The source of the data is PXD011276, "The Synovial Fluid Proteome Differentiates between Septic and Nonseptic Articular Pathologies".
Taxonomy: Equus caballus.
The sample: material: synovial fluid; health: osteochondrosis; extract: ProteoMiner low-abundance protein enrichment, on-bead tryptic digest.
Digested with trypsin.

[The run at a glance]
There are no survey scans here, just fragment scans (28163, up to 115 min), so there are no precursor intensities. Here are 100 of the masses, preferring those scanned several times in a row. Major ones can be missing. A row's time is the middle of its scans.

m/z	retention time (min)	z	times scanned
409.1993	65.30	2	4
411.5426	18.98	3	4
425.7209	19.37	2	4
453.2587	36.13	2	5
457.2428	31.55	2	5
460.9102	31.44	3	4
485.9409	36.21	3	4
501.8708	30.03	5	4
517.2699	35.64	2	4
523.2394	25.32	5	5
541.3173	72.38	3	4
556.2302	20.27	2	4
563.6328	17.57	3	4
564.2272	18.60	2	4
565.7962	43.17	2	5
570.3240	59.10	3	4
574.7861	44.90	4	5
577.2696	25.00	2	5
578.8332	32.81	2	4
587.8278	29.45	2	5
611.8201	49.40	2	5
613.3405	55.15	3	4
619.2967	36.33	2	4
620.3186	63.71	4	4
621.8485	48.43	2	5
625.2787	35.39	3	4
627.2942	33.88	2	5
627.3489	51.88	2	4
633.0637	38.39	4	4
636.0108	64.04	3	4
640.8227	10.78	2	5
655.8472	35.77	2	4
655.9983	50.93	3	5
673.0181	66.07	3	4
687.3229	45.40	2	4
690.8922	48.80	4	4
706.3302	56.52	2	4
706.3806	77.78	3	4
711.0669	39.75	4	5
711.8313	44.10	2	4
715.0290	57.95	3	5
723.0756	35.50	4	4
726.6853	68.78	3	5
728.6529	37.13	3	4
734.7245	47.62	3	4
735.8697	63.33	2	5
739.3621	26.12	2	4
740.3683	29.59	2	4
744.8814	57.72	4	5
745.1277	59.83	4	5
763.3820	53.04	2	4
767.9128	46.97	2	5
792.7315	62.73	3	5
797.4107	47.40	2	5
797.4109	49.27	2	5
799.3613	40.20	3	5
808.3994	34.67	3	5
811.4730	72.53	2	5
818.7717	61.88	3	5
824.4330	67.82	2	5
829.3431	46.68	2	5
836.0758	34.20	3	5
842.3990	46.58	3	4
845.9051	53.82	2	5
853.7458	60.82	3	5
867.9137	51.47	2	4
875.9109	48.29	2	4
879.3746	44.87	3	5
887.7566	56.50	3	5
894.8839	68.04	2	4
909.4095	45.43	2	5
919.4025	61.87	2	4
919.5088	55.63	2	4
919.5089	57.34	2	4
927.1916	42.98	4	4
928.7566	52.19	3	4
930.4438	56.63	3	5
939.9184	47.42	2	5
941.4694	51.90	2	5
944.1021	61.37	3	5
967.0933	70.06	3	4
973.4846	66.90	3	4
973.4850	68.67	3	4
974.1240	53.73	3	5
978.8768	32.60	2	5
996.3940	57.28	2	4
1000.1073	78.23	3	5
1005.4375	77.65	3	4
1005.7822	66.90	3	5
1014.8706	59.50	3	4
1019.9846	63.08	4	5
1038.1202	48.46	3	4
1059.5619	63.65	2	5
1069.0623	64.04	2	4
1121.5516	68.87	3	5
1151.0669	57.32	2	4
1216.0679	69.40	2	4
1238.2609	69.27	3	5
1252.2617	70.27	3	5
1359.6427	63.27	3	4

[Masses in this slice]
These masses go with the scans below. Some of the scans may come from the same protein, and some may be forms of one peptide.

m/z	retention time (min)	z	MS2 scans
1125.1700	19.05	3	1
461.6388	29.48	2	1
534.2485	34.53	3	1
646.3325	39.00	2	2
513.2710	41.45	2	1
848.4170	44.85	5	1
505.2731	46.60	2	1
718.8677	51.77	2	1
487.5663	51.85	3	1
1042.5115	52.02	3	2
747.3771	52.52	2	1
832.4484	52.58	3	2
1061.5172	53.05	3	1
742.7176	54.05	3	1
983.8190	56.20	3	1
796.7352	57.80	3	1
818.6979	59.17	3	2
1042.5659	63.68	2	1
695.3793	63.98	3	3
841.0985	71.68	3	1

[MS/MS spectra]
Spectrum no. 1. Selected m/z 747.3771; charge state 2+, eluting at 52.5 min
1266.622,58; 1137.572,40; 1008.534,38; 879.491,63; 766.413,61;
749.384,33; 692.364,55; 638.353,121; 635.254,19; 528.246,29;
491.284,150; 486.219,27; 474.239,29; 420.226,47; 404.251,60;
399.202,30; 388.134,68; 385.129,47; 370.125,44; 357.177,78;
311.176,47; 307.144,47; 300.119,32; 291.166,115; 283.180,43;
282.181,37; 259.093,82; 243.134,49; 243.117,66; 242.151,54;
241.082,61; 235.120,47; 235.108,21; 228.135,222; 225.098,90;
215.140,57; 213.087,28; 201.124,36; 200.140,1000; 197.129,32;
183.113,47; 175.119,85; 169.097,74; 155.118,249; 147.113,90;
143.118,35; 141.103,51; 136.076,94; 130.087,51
Best match: [+57.0215]-GIEEELQFSLGSK, 0.70
Source protein: C4a anaphylatoxin (LOC100059239, A0A9L0R7H5), if the peptide is right
Identified fragments:
147.113  y1 +K
291.166  y3 +GS
404.251  y4 +L
491.284  y5 +S
638.353  y6 +F
766.413  y7 +Q
879.491  y8 +L
1008.534  y9 +E
1137.572  y10 +E
1266.622  y11 +E
228.135  b2 +[+57.0215]-GI
357.177  b3 +E
486.219  b4 +E
130.087  y1-NH3
749.384  y7-NH3
200.140  a2
183.113  int(SL-H2O)
201.124  int(SL)
215.140  int(IE-CO)
235.108  int(FS)
241.082  int(EE-H2O)
242.151  int(LQ)
243.134  int(IE)
259.093  int(EE)
370.125  int(EEE-H2O)
388.134  int(EEE)

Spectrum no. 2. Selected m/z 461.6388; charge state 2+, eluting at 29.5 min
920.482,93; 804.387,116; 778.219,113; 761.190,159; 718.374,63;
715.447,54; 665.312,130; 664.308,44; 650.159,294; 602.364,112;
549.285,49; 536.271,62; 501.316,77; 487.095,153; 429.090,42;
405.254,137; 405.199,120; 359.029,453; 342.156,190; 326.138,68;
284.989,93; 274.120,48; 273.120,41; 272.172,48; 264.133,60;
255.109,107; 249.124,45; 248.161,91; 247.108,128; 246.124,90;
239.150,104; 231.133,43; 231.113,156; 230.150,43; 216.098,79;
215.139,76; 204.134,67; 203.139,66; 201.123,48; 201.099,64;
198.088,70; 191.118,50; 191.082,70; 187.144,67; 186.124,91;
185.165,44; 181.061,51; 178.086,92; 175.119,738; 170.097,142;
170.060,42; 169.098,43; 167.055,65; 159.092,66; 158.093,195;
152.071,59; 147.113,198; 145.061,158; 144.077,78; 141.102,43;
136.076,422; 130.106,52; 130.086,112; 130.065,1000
Best match: no peptide assigned

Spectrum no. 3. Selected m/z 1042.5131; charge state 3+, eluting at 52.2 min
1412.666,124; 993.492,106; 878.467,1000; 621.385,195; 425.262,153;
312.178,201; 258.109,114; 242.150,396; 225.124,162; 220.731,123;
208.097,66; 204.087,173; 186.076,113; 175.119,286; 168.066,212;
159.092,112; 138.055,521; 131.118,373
Best match: LQETATWLLSQQQADGSFQDPC[+57.0215]PVIHR, 0.90
Source protein: C4a anaphylatoxin (LOC100059239, A0A9L0R7H5)
Identified fragments:
175.119  y1 +R
312.178  y2 +H
425.262  y3 +I
621.385  y5 +PV
878.467  y7 +PC[+57.0215]
993.492  y8 +D
1412.666  y12
242.150  b2 +LQ
225.124  b2-NH3
258.109  int(QE)
159.092  immonium W

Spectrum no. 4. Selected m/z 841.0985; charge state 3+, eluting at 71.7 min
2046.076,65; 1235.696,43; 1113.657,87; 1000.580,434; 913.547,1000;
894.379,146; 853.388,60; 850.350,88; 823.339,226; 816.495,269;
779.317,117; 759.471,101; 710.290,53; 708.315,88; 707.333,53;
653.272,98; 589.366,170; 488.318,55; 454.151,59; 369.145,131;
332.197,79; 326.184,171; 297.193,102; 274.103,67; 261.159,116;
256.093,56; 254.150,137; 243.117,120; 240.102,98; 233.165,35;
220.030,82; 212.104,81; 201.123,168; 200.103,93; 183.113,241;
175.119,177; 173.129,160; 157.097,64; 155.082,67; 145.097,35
Best match: VTASDPLDALGSEGALSPGGLTSLLR plus an aluminium ion in place of three protons (+23.958 Da), site not determined, 0.40
Source protein: C4a anaphylatoxin (LOC100059239, A0A9L0R7H5), if the peptide is right
Identified fragments:
175.119  y1 +R
488.318  y4 +SLL
589.366  y5 +T
759.471  y7 +GL
816.495  y8 +G
913.547  y9 +P
1000.580  y10 +S
1113.657  y11 +L
201.123  b2 +VT
708.315  b7
823.339  b8 +D
894.379  b9 +A
183.113  b2-H2O
254.150  b3-H2O
173.129  a2
155.082  int(PG)
212.104  int(PGG)
256.093  int(GSE-H2O)
274.103  int(GSE)

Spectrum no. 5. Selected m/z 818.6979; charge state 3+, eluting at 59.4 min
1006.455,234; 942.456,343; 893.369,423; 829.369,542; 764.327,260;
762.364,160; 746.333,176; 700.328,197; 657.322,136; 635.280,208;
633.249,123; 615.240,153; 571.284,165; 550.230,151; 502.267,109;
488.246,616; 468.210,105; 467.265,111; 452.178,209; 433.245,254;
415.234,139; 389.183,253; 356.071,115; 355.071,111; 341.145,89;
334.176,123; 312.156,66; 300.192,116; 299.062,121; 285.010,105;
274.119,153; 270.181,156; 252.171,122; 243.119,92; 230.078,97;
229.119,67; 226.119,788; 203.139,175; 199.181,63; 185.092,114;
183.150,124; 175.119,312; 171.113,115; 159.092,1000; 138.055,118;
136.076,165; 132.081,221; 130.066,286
Best match: EDPQYLLDSNSWIEEM[+15.9949]PSER, 0.90
Source protein: C4a anaphylatoxin (LOC100059239, A0A9L0R7H5)
Identified fragments:
175.119  y1 +R
488.246  y4 +PSE
635.280  y5 +M[+15.9949]
764.327  y6 +E
893.369  y7 +E
1006.455  y8 +I
633.249  b5
746.333  b6 +L
571.284  y5-CH4SO
700.328  y6-CH4SO
829.369  y7-CH4SO
942.456  y8-CH4SO
452.178  b4-H2O
615.240  b5-H2O
341.145  int(DPQ)
389.183  int(PQY)
502.267  int(PQYL)
136.076  immonium Y
159.092  immonium W

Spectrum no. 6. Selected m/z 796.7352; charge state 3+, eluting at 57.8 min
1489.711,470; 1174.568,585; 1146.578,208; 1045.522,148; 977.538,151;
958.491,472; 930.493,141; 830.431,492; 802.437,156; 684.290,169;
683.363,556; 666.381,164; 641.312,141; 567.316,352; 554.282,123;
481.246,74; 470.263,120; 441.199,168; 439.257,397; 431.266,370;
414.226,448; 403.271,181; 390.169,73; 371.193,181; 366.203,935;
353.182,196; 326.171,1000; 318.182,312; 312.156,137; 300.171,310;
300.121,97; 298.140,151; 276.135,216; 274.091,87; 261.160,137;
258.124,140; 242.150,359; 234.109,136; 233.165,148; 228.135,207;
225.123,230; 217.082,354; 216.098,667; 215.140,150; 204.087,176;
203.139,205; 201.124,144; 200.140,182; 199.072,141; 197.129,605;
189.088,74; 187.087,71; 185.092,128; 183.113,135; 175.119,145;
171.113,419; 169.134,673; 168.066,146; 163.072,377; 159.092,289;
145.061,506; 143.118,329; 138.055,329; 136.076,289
Best match: AWRPTAFQSELSDPVELQVAGS, 0.99
Source protein: Alpha-1-B glycoprotein (A1BG, F6VJR6)
Identified fragments:
163.072  y2 +GS
234.109  y3 +A
802.437  y8
258.124  b2 +AW
414.226  b3 +R
683.363  b6 +PTA
830.431  b7 +F
958.491  b8 +Q
1045.522  b9 +S
1174.568  b10 +E
1489.711  b13 +LSD
145.061  y2-H2O
216.098  y3-H2O
930.493  a8
1146.578  a10
228.135  int(VAG)
300.121  int(SDP)
312.156  int(DPV)
326.171  int(PVE)
353.182  int(ELQ-H2O)
371.193  int(ELQ)
439.257  int(PVEL)
441.199  int(DPVE)
470.263  int(VELQ)
567.316  int(PVELQ)
666.381  int(PVELQV)
159.092  immonium W

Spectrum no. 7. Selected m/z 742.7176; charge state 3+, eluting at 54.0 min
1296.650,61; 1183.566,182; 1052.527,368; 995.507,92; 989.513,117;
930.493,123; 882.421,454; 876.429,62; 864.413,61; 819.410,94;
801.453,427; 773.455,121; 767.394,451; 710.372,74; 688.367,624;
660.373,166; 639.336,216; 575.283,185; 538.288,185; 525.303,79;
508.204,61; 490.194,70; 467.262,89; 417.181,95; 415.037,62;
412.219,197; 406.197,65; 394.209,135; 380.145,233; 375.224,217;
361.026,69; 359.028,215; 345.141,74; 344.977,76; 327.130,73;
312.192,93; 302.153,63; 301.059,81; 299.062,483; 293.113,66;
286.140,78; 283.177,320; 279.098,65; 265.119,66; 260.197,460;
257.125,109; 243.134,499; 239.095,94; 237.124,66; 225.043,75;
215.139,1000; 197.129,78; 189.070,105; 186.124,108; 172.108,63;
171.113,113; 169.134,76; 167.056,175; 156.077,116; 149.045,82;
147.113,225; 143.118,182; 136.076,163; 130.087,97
Best match: LEPGKEYLIMGLDGATYDLK, 0.99
Source protein: C4a anaphylatoxin (LOC100059239, A0A9L0R7H5)
Identified fragments:
147.113  y1 +K
260.197  y2 +L
375.224  y3 +D
538.288  y4 +Y
639.336  y5 +T
710.372  y6 +A
767.394  y7 +G
882.421  y8 +D
995.507  y9 +L
1052.527  y10 +G
1183.566  y11 +M
1296.650  y12 +I
243.134  b2 +LE
525.303  b5 +PGK
930.493  b8 +EYL
130.087  y1-NH3
864.413  y8-H2O
215.139  a2
312.192  a3
143.118  int(GL-CO)
171.113  int(GL)
186.124  int(GK)
189.070  int(MG)
237.124  int(TY-CO)
265.119  int(TY)
279.098  int(YD)
283.177  int(PGK)
286.140  int(GLD)
293.113  int(EY)
302.153  int(IMG)
345.141  int(DGAT)
380.145  int(TYD)
406.197  int(EYL)
412.219  int(EPGK)
417.181  int(MGLD)
575.283  int(PGKEY)
688.367  int(PGKEYL)
136.076  immonium Y

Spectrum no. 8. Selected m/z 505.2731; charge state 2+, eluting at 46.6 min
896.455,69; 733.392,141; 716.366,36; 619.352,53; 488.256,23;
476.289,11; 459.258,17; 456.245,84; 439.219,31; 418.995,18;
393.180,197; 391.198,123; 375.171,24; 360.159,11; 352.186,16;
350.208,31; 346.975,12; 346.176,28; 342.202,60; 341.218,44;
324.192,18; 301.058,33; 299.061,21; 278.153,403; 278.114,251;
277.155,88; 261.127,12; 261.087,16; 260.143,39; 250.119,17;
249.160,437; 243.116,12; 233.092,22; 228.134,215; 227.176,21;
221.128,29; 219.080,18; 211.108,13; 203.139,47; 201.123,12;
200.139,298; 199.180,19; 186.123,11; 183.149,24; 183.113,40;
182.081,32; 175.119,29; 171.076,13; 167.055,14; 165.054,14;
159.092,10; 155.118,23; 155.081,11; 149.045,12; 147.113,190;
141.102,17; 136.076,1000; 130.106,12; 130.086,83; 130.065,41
Best match: IYNILDMK, 0.99
Source protein: C4a anaphylatoxin (LOC100059239, A0A9L0R7H5)
Identified fragments:
147.113  y1 +K
278.153  y2 +M
393.180  y3 +D
619.352  y5 +IL
733.392  y6 +N
896.455  y7 +Y
277.155  b2 +IY
391.198  b3 +N
130.086  y1-NH3
260.143  y2-H2O
261.127  y2-NH3
375.171  y3-H2O
488.256  y4-H2O
716.366  y6-NH3
249.160  a2
199.180  int(IL-CO)
200.139  int(NI-CO)
227.176  int(IL)
228.134  int(NI)
250.119  int(YN-CO)
278.114  int(YN)
341.218  int(NIL)
342.202  int(ILD)
360.159  int(LDM)
456.245  int(NILD)
136.076  immonium Y

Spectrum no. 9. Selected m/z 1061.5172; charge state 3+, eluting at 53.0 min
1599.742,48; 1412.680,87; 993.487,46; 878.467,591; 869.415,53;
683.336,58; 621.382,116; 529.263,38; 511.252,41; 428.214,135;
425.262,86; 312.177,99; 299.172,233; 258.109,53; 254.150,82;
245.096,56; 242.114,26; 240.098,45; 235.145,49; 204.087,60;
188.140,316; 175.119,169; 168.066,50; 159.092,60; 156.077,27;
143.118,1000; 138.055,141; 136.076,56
Best match: [+57.0215]-LQETATWLLSQQQADGSFQDPC[+57.0215]PVIHR, 0.40
Source protein: C4a anaphylatoxin (LOC100059239, A0A9L0R7H5), if the peptide is right
Identified fragments:
175.119  y1 +R
312.177  y2 +H
425.262  y3 +I
621.382  y5 +PV
878.467  y7 +PC[+57.0215]
993.487  y8 +D
1412.680  y12
299.172  b2 +[+57.0215]-LQ
428.214  b3 +E
529.263  b4 +T
511.252  b4-H2O
683.336  b6-H2O
869.415  b7-H2O
143.118  a1
240.098  int(QE-H2O)
258.109  int(QE)
159.092  immonium W

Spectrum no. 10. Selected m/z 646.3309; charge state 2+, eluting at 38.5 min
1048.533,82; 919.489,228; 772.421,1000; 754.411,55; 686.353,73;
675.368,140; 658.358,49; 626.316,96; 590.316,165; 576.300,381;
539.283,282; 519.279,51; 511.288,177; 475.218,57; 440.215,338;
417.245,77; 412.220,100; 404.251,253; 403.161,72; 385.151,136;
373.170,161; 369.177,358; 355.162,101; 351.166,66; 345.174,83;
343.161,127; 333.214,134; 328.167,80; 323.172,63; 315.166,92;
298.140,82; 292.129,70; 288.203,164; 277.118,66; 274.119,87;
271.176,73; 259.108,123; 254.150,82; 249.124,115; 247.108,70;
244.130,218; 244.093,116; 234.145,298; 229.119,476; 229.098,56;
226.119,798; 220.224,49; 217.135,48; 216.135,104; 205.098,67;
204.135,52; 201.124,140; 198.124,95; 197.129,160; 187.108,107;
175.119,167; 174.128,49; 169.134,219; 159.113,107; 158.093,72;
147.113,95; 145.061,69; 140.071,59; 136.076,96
Best match: GSVEFPVGDAVSK, 0.99
Source protein: C4a anaphylatoxin (LOC100059239, A0A9L0R7H5)
Identified fragments:
147.113  y1 +K
234.145  y2 +S
333.214  y3 +V
404.251  y4 +A
519.279  y5 +D
576.300  y6 +G
675.368  y7 +V
772.421  y8 +P
919.489  y9 +F
1048.533  y10 +E
145.061  b2 +GS
244.130  b3 +V
373.170  b4 +E
754.411  y8-H2O
226.119  b3-H2O
355.162  b4-H2O
216.135  a3
345.174  a4
159.113  int(SV-CO)
169.134  int(PV-CO)
187.108  int(SV)
197.129  int(PV)
201.124  int(VE-CO)
229.119  int(VE)
244.093  int(GDA)
249.124  int(EF-CO)
254.150  int(PVG)
259.108  int(EF-H2O)
277.118  int(EF)
343.161  int(VGDA)
369.177  int(PVGD)
440.215  int(PVGDA)
539.283  int(PVGDAV)

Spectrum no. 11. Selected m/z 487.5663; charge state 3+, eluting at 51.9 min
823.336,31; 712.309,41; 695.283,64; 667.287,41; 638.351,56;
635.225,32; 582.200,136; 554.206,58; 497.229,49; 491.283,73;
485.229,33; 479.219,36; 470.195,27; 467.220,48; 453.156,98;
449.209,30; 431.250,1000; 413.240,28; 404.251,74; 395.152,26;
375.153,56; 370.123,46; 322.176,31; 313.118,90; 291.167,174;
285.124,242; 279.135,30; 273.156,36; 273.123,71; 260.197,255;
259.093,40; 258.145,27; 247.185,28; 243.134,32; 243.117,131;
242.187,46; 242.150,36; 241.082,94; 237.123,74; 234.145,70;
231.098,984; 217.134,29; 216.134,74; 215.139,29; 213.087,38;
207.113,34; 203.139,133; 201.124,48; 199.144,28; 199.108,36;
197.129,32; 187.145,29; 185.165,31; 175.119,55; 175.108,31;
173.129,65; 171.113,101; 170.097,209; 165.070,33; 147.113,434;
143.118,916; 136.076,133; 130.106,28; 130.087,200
Best match: GIEEELQFSLGSK, carrying an aluminium ion in place of three protons (+23.958 Da) at an undetermined site, 0.90
Source protein: C4a anaphylatoxin (LOC100059239, A0A9L0R7H5)
Identified fragments:
147.113  y1 +K
234.145  y2 +S
291.167  y3 +G
404.251  y4 +L
491.283  y5 +S
638.351  y6 +F
171.113  b2 +GI
453.156  b4 +E[+23.9581]E
582.200  b5 +E
695.283  b6 +L
823.336  b7 +Q
130.087  y1-NH3
216.134  y2-H2O
273.156  y3-H2O
431.250  y8-H2O²⁺
143.118  a2
554.206  a5
667.287  a6
173.129  int(SL-CO)
201.124  int(SL)
215.139  int(EL-CO)
231.098  int(EE-CO)
241.082  int(EE-H2O)
242.150  int(LQ)
243.134  int(EL)
258.145  int(SLG)
259.093  int(EE)

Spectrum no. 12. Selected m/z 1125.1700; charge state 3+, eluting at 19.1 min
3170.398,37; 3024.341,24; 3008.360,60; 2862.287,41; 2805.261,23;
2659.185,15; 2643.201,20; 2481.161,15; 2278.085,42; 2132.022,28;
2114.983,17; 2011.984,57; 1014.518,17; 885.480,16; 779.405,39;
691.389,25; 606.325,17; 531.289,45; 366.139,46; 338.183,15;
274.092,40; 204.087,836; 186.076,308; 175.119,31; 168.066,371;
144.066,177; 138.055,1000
Best match: TATTRPKEEQFN[+1444.5339]STYR, 0.90
Source protein: Immunoglobulin heavy constant mu (IGHM, A0A3Q2I9S7)
Identified fragments:
175.119  y1 +R
338.183  y2 +Y
531.289  b5
885.480  b8 +PKE
1014.518  b9 +E
138.055  oxonium HexNAc fragment
144.066  oxonium HexNAc fragment
168.066  oxonium HexNAc-2H2O
186.076  oxonium HexNAc-H2O
204.087  oxonium HexNAc
366.139  oxonium HexHexNAc
2132.022  Y1
2278.085  Y1+Fuc
2481.161  Y2+Fuc

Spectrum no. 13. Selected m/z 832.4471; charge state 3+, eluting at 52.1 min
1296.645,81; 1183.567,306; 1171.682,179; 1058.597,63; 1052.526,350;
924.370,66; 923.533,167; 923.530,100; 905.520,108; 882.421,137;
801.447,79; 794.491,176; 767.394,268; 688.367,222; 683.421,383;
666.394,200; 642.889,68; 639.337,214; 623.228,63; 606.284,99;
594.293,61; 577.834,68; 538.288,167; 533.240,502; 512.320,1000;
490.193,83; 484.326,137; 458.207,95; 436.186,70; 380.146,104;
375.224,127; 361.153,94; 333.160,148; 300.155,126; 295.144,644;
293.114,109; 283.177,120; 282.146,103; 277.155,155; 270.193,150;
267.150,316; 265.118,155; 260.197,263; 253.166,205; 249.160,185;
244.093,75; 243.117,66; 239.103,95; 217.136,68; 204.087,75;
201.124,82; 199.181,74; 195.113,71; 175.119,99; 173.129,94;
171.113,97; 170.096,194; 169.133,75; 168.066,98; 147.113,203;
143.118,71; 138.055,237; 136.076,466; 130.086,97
Compared with scan 7, this peptide measures about 269.19 Da heavier. Shared peaks include that scan's y3, y4, y5, y7, y8, y10, y11 and y12. Moved by the same mass: that scan's b2 to 512.320 (b4 here), b5 to 794.491 (b7 here).
Best match: LRLEPGKEYLIMGLDGATYDLK, 0.99
Source protein: C4a anaphylatoxin (LOC100059239, A0A9L0R7H5)
Identified fragments:
147.113  y1 +K
260.197  y2 +L
375.224  y3 +D
538.288  y4 +Y
639.337  y5 +T
767.394  y7 +GA
882.421  y8 +D
1052.526  y10 +GL
1183.567  y11 +M
1296.645  y12 +I
270.193  b2 +LR
512.320  b4 +LE
666.394  b6 +PG
794.491  b7 +K
923.530  b8 +E
130.086  y1-NH3
253.166  b2-NH3
905.520  b8-H2O
484.326  a4
143.118  int(GL-CO)
171.113  int(GL)
244.093  int(DGA)
249.160  int(YL-CO)
265.118  int(TY)
277.155  int(YL)
283.177  int(PGK)
293.114  int(EY)
380.146  int(TYD)
688.367  int(PGKEYL)
136.076  immonium Y

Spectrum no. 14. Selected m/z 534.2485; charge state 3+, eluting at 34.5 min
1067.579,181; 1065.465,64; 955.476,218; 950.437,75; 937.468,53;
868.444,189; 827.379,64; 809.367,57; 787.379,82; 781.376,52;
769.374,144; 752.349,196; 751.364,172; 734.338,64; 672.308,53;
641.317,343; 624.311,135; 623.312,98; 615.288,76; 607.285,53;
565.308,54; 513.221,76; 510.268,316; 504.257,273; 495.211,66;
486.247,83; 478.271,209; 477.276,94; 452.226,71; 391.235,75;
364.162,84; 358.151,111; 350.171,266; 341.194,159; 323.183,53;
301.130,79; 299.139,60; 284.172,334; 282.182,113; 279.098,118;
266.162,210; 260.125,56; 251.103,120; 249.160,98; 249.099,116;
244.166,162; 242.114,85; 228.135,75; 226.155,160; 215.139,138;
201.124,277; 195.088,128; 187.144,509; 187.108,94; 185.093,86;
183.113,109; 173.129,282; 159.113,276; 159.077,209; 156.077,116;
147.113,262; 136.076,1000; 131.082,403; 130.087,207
Best match: SATLYDYYNPEHK, 0.99
Source protein: C4a anaphylatoxin (LOC100059239, A0A9L0R7H5)
Identified fragments:
147.113  y1 +K
284.172  y2 +H
510.268  y4 +PE
624.311  y5 +N
787.379  y6 +Y
950.437  y7 +Y
1065.465  y8 +D
159.077  b2 +SA
260.125  b3 +T
130.087  y1-NH3
266.162  y2-H2O
607.285  y5-NH3
242.114  b3-H2O
131.082  a2
364.162  int(PEH)
136.076  immonium Y

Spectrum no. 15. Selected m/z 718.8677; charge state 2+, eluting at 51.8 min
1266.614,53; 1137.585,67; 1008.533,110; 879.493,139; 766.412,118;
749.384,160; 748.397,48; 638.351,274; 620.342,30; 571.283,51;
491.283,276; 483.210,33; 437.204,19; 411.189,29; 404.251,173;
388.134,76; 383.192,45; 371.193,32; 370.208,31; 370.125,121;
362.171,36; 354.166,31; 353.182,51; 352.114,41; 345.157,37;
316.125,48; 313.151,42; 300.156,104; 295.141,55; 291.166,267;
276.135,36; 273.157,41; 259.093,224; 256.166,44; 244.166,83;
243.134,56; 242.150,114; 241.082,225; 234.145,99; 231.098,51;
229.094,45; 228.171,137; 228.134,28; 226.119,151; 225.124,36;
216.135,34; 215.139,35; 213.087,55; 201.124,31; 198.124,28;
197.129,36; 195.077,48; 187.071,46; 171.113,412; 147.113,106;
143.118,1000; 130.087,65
Against scan 11, the neutral mass is about 23.96 Da lighter. Shared peaks include scan 11's b2, y1, y2, y3, y4, y5 and y6.
Best match: GIEEELQFSLGSK, 0.99
Source protein: C4a anaphylatoxin (LOC100059239, A0A9L0R7H5)
Identified fragments:
147.113  y1 +K
234.145  y2 +S
291.166  y3 +G
404.251  y4 +L
491.283  y5 +S
638.351  y6 +F
766.412  y7 +Q
879.493  y8 +L
1008.533  y9 +E
1137.585  y10 +E
1266.614  y11 +E
171.113  b2 +GI
300.156  b3 +E
130.087  y1-NH3
216.135  y2-H2O
273.157  y3-H2O
620.342  y6-H2O
748.397  y7-H2O
749.384  y7-NH3
411.189  b4-H2O
143.118  a2
201.124  int(SL)
215.139  int(IE-CO)
225.124  int(IE-H2O)
231.098  int(EE-CO)
241.082  int(EE-H2O)
242.150  int(LQ)
243.134  int(IE)
259.093  int(EE)
276.135  int(QF)
353.182  int(ELQ-H2O)
370.125  int(EEE-H2O)
371.193  int(ELQ)
388.134  int(EEE)

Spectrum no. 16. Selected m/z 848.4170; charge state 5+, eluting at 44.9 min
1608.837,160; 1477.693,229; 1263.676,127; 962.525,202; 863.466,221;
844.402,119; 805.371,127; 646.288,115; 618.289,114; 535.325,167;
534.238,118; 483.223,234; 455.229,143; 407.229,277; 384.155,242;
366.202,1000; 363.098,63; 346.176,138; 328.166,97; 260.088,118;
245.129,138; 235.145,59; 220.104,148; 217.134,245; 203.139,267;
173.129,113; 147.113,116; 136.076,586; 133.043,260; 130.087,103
Best match: YTAQSHRPHQGVDVLC[+57.0215]SDGSTVYAPFTGMIVAQEKPYK, 0.60
Source protein: Leukocyte cell-derived chemotaxin-2 (LECT2, A0A3Q2HHG3), if the peptide is right
Identified fragments:
147.113  y1 +K
407.229  y3 +PY
535.325  y4 +K
863.466  y7 +AQE
962.525  y8 +V
1263.676  y11 +GMI
1608.837  y14 +PFT
844.402  b7
1477.693  b13
130.087  y1-NH3
260.088  int(SDG)
328.166  int(PFT-H2O)
346.176  int(PFT)
363.098  int(C[+57.0215]SD)
534.238  int(PFTGM)
133.043  immonium C(cam)
136.076  immonium Y

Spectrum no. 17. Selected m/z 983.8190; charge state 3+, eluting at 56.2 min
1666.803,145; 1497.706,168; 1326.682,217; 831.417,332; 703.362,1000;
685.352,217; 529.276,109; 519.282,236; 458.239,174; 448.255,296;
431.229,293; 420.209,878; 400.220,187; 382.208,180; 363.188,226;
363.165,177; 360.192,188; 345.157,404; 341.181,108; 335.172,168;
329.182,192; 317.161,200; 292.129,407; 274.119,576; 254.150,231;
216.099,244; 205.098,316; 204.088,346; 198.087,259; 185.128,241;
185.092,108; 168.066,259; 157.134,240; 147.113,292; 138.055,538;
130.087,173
Best match: not identified

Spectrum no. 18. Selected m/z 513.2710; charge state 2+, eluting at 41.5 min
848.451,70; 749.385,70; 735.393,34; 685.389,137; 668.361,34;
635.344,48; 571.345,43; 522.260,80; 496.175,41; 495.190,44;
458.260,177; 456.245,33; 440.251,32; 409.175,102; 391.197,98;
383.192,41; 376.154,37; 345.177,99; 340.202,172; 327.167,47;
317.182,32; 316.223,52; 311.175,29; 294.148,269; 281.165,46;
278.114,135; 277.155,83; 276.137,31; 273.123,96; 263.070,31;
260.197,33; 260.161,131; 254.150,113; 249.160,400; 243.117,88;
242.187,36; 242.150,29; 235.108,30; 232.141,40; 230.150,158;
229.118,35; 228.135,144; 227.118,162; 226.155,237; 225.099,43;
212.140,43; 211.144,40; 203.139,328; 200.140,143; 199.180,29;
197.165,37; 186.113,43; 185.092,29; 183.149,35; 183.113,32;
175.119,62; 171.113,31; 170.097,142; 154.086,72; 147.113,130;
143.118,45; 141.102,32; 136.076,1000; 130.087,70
Against scan 8, the neutral mass is about 16.00 Da heavier. Recurring here: that scan's b2, b3 and y1. Shifted by that mass: that scan's y2 to 294.148, y3 to 409.175, y5 to 635.344, y6 to 749.385.
Best match: IYNILDM[+15.9949]K, 0.99
Source protein: C4a anaphylatoxin (LOC100059239, A0A9L0R7H5)
Identified fragments:
147.113  y1 +K
294.148  y2 +M[+15.9949]
409.175  y3 +D
522.260  y4 +L
635.344  y5 +I
749.385  y6 +N
277.155  b2 +IY
391.197  b3 +N
130.087  y1-NH3
230.150  y2-CH4SO
276.137  y2-H2O
345.177  y3-CH4SO
458.260  y4-CH4SO
571.345  y5-CH4SO
685.389  y6-CH4SO
848.451  y7-CH4SO
249.160  a2
376.154  int(LDM[+15.9949])
456.245  int(NILD)
136.076  immonium Y

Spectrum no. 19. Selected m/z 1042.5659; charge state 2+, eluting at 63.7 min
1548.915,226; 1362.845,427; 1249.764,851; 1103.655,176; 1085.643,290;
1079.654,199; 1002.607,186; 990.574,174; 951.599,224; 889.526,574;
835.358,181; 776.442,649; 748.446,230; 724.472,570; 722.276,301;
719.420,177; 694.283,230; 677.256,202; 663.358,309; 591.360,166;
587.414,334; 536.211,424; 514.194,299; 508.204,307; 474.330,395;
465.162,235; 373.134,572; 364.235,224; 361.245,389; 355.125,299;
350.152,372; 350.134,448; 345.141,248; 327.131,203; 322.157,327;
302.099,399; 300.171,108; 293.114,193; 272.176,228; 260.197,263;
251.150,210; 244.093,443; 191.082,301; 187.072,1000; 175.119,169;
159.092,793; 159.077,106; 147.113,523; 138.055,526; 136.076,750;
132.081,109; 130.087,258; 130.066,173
Best match: ADGEYWLGLQNLHLLTLK, 0.99
Source protein: Microfibril-associated glycoprotein 4 (MFAP4, A0A3Q2HNH0)
Identified fragments:
147.113  y1 +K
260.197  y2 +L
361.245  y3 +T
474.330  y4 +L
587.414  y5 +L
724.472  y6 +H
951.599  y8 +NL
1079.654  y9 +Q
1249.764  y11 +GL
1362.845  y12 +L
1548.915  y13 +W
187.072  b2 +AD
244.093  b3 +G
373.134  b4 +E
722.276  b6 +YW
835.358  b7 +L
130.087  y1-NH3
355.125  b4-H2O
159.077  a2
345.141  a4
694.283  a6
251.150  int(LH)
272.176  int(WL-CO)
293.114  int(EY)
300.171  int(WL)
302.099  int(DGE)
322.157  int(YW-CO)
350.134  int(GEY)
350.152  int(YW)
364.235  int(LHL)
465.162  int(DGEY)
536.211  int(GEYW)
136.076  immonium Y
159.092  immonium W

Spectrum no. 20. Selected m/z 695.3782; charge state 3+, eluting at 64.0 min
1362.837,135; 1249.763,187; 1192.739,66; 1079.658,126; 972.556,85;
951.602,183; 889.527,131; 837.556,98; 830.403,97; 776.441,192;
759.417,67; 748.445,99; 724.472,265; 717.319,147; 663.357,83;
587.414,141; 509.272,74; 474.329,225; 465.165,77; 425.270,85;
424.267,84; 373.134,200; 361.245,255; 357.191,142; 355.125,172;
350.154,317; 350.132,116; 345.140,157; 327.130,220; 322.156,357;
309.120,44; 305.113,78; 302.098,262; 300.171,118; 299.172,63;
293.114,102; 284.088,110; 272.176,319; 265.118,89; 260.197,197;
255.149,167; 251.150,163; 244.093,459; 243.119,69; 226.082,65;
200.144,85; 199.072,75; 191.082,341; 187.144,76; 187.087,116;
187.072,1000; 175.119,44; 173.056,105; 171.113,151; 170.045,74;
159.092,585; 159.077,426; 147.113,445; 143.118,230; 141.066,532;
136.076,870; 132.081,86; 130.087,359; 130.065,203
Same neutral mass as scan 19, in a different charge state and at about the same time. The peaks in common include scan 19's y3, y4, y5, y6, y8, y9, y11 and y12.
Best match: ADGEYWLGLQNLHLLTLK, 0.99
Source protein: Microfibril-associated glycoprotein 4 (MFAP4, A0A3Q2HNH0)
Identified fragments:
147.113  y1 +K
260.197  y2 +L
361.245  y3 +T
474.329  y4 +L
587.414  y5 +L
724.472  y6 +H
837.556  y7 +L
951.602  y8 +N
1079.658  y9 +Q
1192.739  y10 +L
1249.763  y11 +G
1362.837  y12 +L
187.072  b2 +AD
244.093  b3 +G
373.134  b4 +E
130.087  y1-NH3
226.082  b3-H2O
355.125  b4-H2O
159.077  a2
345.140  a4
143.118  int(LG-CO)
171.113  int(LG)
173.056  int(DG)
251.150  int(LH)
265.118  int(EY-CO)
272.176  int(WL-CO)
284.088  int(DGE-H2O)
293.114  int(EY)
299.172  int(GLQ)
300.171  int(WL)
302.098  int(DGE)
350.132  int(GEY)
357.191  int(WLG)
465.165  int(DGEY)
136.076  immonium Y
159.092  immonium W

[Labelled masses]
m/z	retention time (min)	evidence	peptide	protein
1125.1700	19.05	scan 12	TATTRPKEEQFN[+1444.5339]STYR	IGHM
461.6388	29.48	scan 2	unlabelled	-
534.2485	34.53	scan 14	SATLYDYYNPEHK	C4a anaphylatoxin (A0A9L0R7H5)
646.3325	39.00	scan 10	GSVEFPVGDAVSK	C4a anaphylatoxin (A0A9L0R7H5)
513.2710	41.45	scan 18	IYNILDM[+15.9949]K	C4a anaphylatoxin (A0A9L0R7H5)
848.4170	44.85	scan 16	YTAQSHRPHQGVDVLC[+57.0215]SDGSTVYAPFTGMIVAQEKPYK (uncertain)	LECT2, if the peptide is right
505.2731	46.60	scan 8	IYNILDMK	C4a anaphylatoxin (A0A9L0R7H5)
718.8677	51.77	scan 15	GIEEELQFSLGSK	C4a anaphylatoxin (A0A9L0R7H5)
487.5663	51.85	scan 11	GIEEELQFSLGSK and an aluminium ion in place of three protons (+23.958 Da), position not fixed by the fragments	C4a anaphylatoxin (A0A9L0R7H5)
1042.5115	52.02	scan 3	LQETATWLLSQQQADGSFQDPC[+57.0215]PVIHR	C4a anaphylatoxin (A0A9L0R7H5)
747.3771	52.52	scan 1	[+57.0215]-GIEEELQFSLGSK (uncertain)	C4a anaphylatoxin (A0A9L0R7H5), if the peptide is right
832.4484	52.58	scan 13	LRLEPGKEYLIMGLDGATYDLK	C4a anaphylatoxin (A0A9L0R7H5)
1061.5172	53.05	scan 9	[+57.0215]-LQETATWLLSQQQADGSFQDPC[+57.0215]PVIHR (only a guess)	C4a anaphylatoxin (A0A9L0R7H5), if the peptide is right
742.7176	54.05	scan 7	LEPGKEYLIMGLDGATYDLK	C4a anaphylatoxin (A0A9L0R7H5)
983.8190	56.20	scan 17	unlabelled	-
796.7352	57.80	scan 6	AWRPTAFQSELSDPVELQVAGS	A1BG
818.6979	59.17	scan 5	EDPQYLLDSNSWIEEM[+15.9949]PSER	C4a anaphylatoxin (A0A9L0R7H5)
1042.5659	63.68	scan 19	ADGEYWLGLQNLHLLTLK	MFAP4
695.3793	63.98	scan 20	ADGEYWLGLQNLHLLTLK	MFAP4
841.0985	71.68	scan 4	VTASDPLDALGSEGALSPGGLTSLLR with an aluminium ion in place of three protons (+23.958 Da) (unlocalised) (only a guess)	C4a anaphylatoxin (A0A9L0R7H5), if the peptide is right

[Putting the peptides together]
- Scans 3, 5, 7, 8, 10, 11, 13, 14, 15 and 18: 8 peptides of C4a anaphylatoxin (LOC100059239, A0A9L0R7H5). These scans cover residues 917-929, 1100-1126, 1353-1365, 1383-1390, 1553-1565 and 1675-1716 of its 1744 residues. Scans 1, 4 and 9 may belong here too.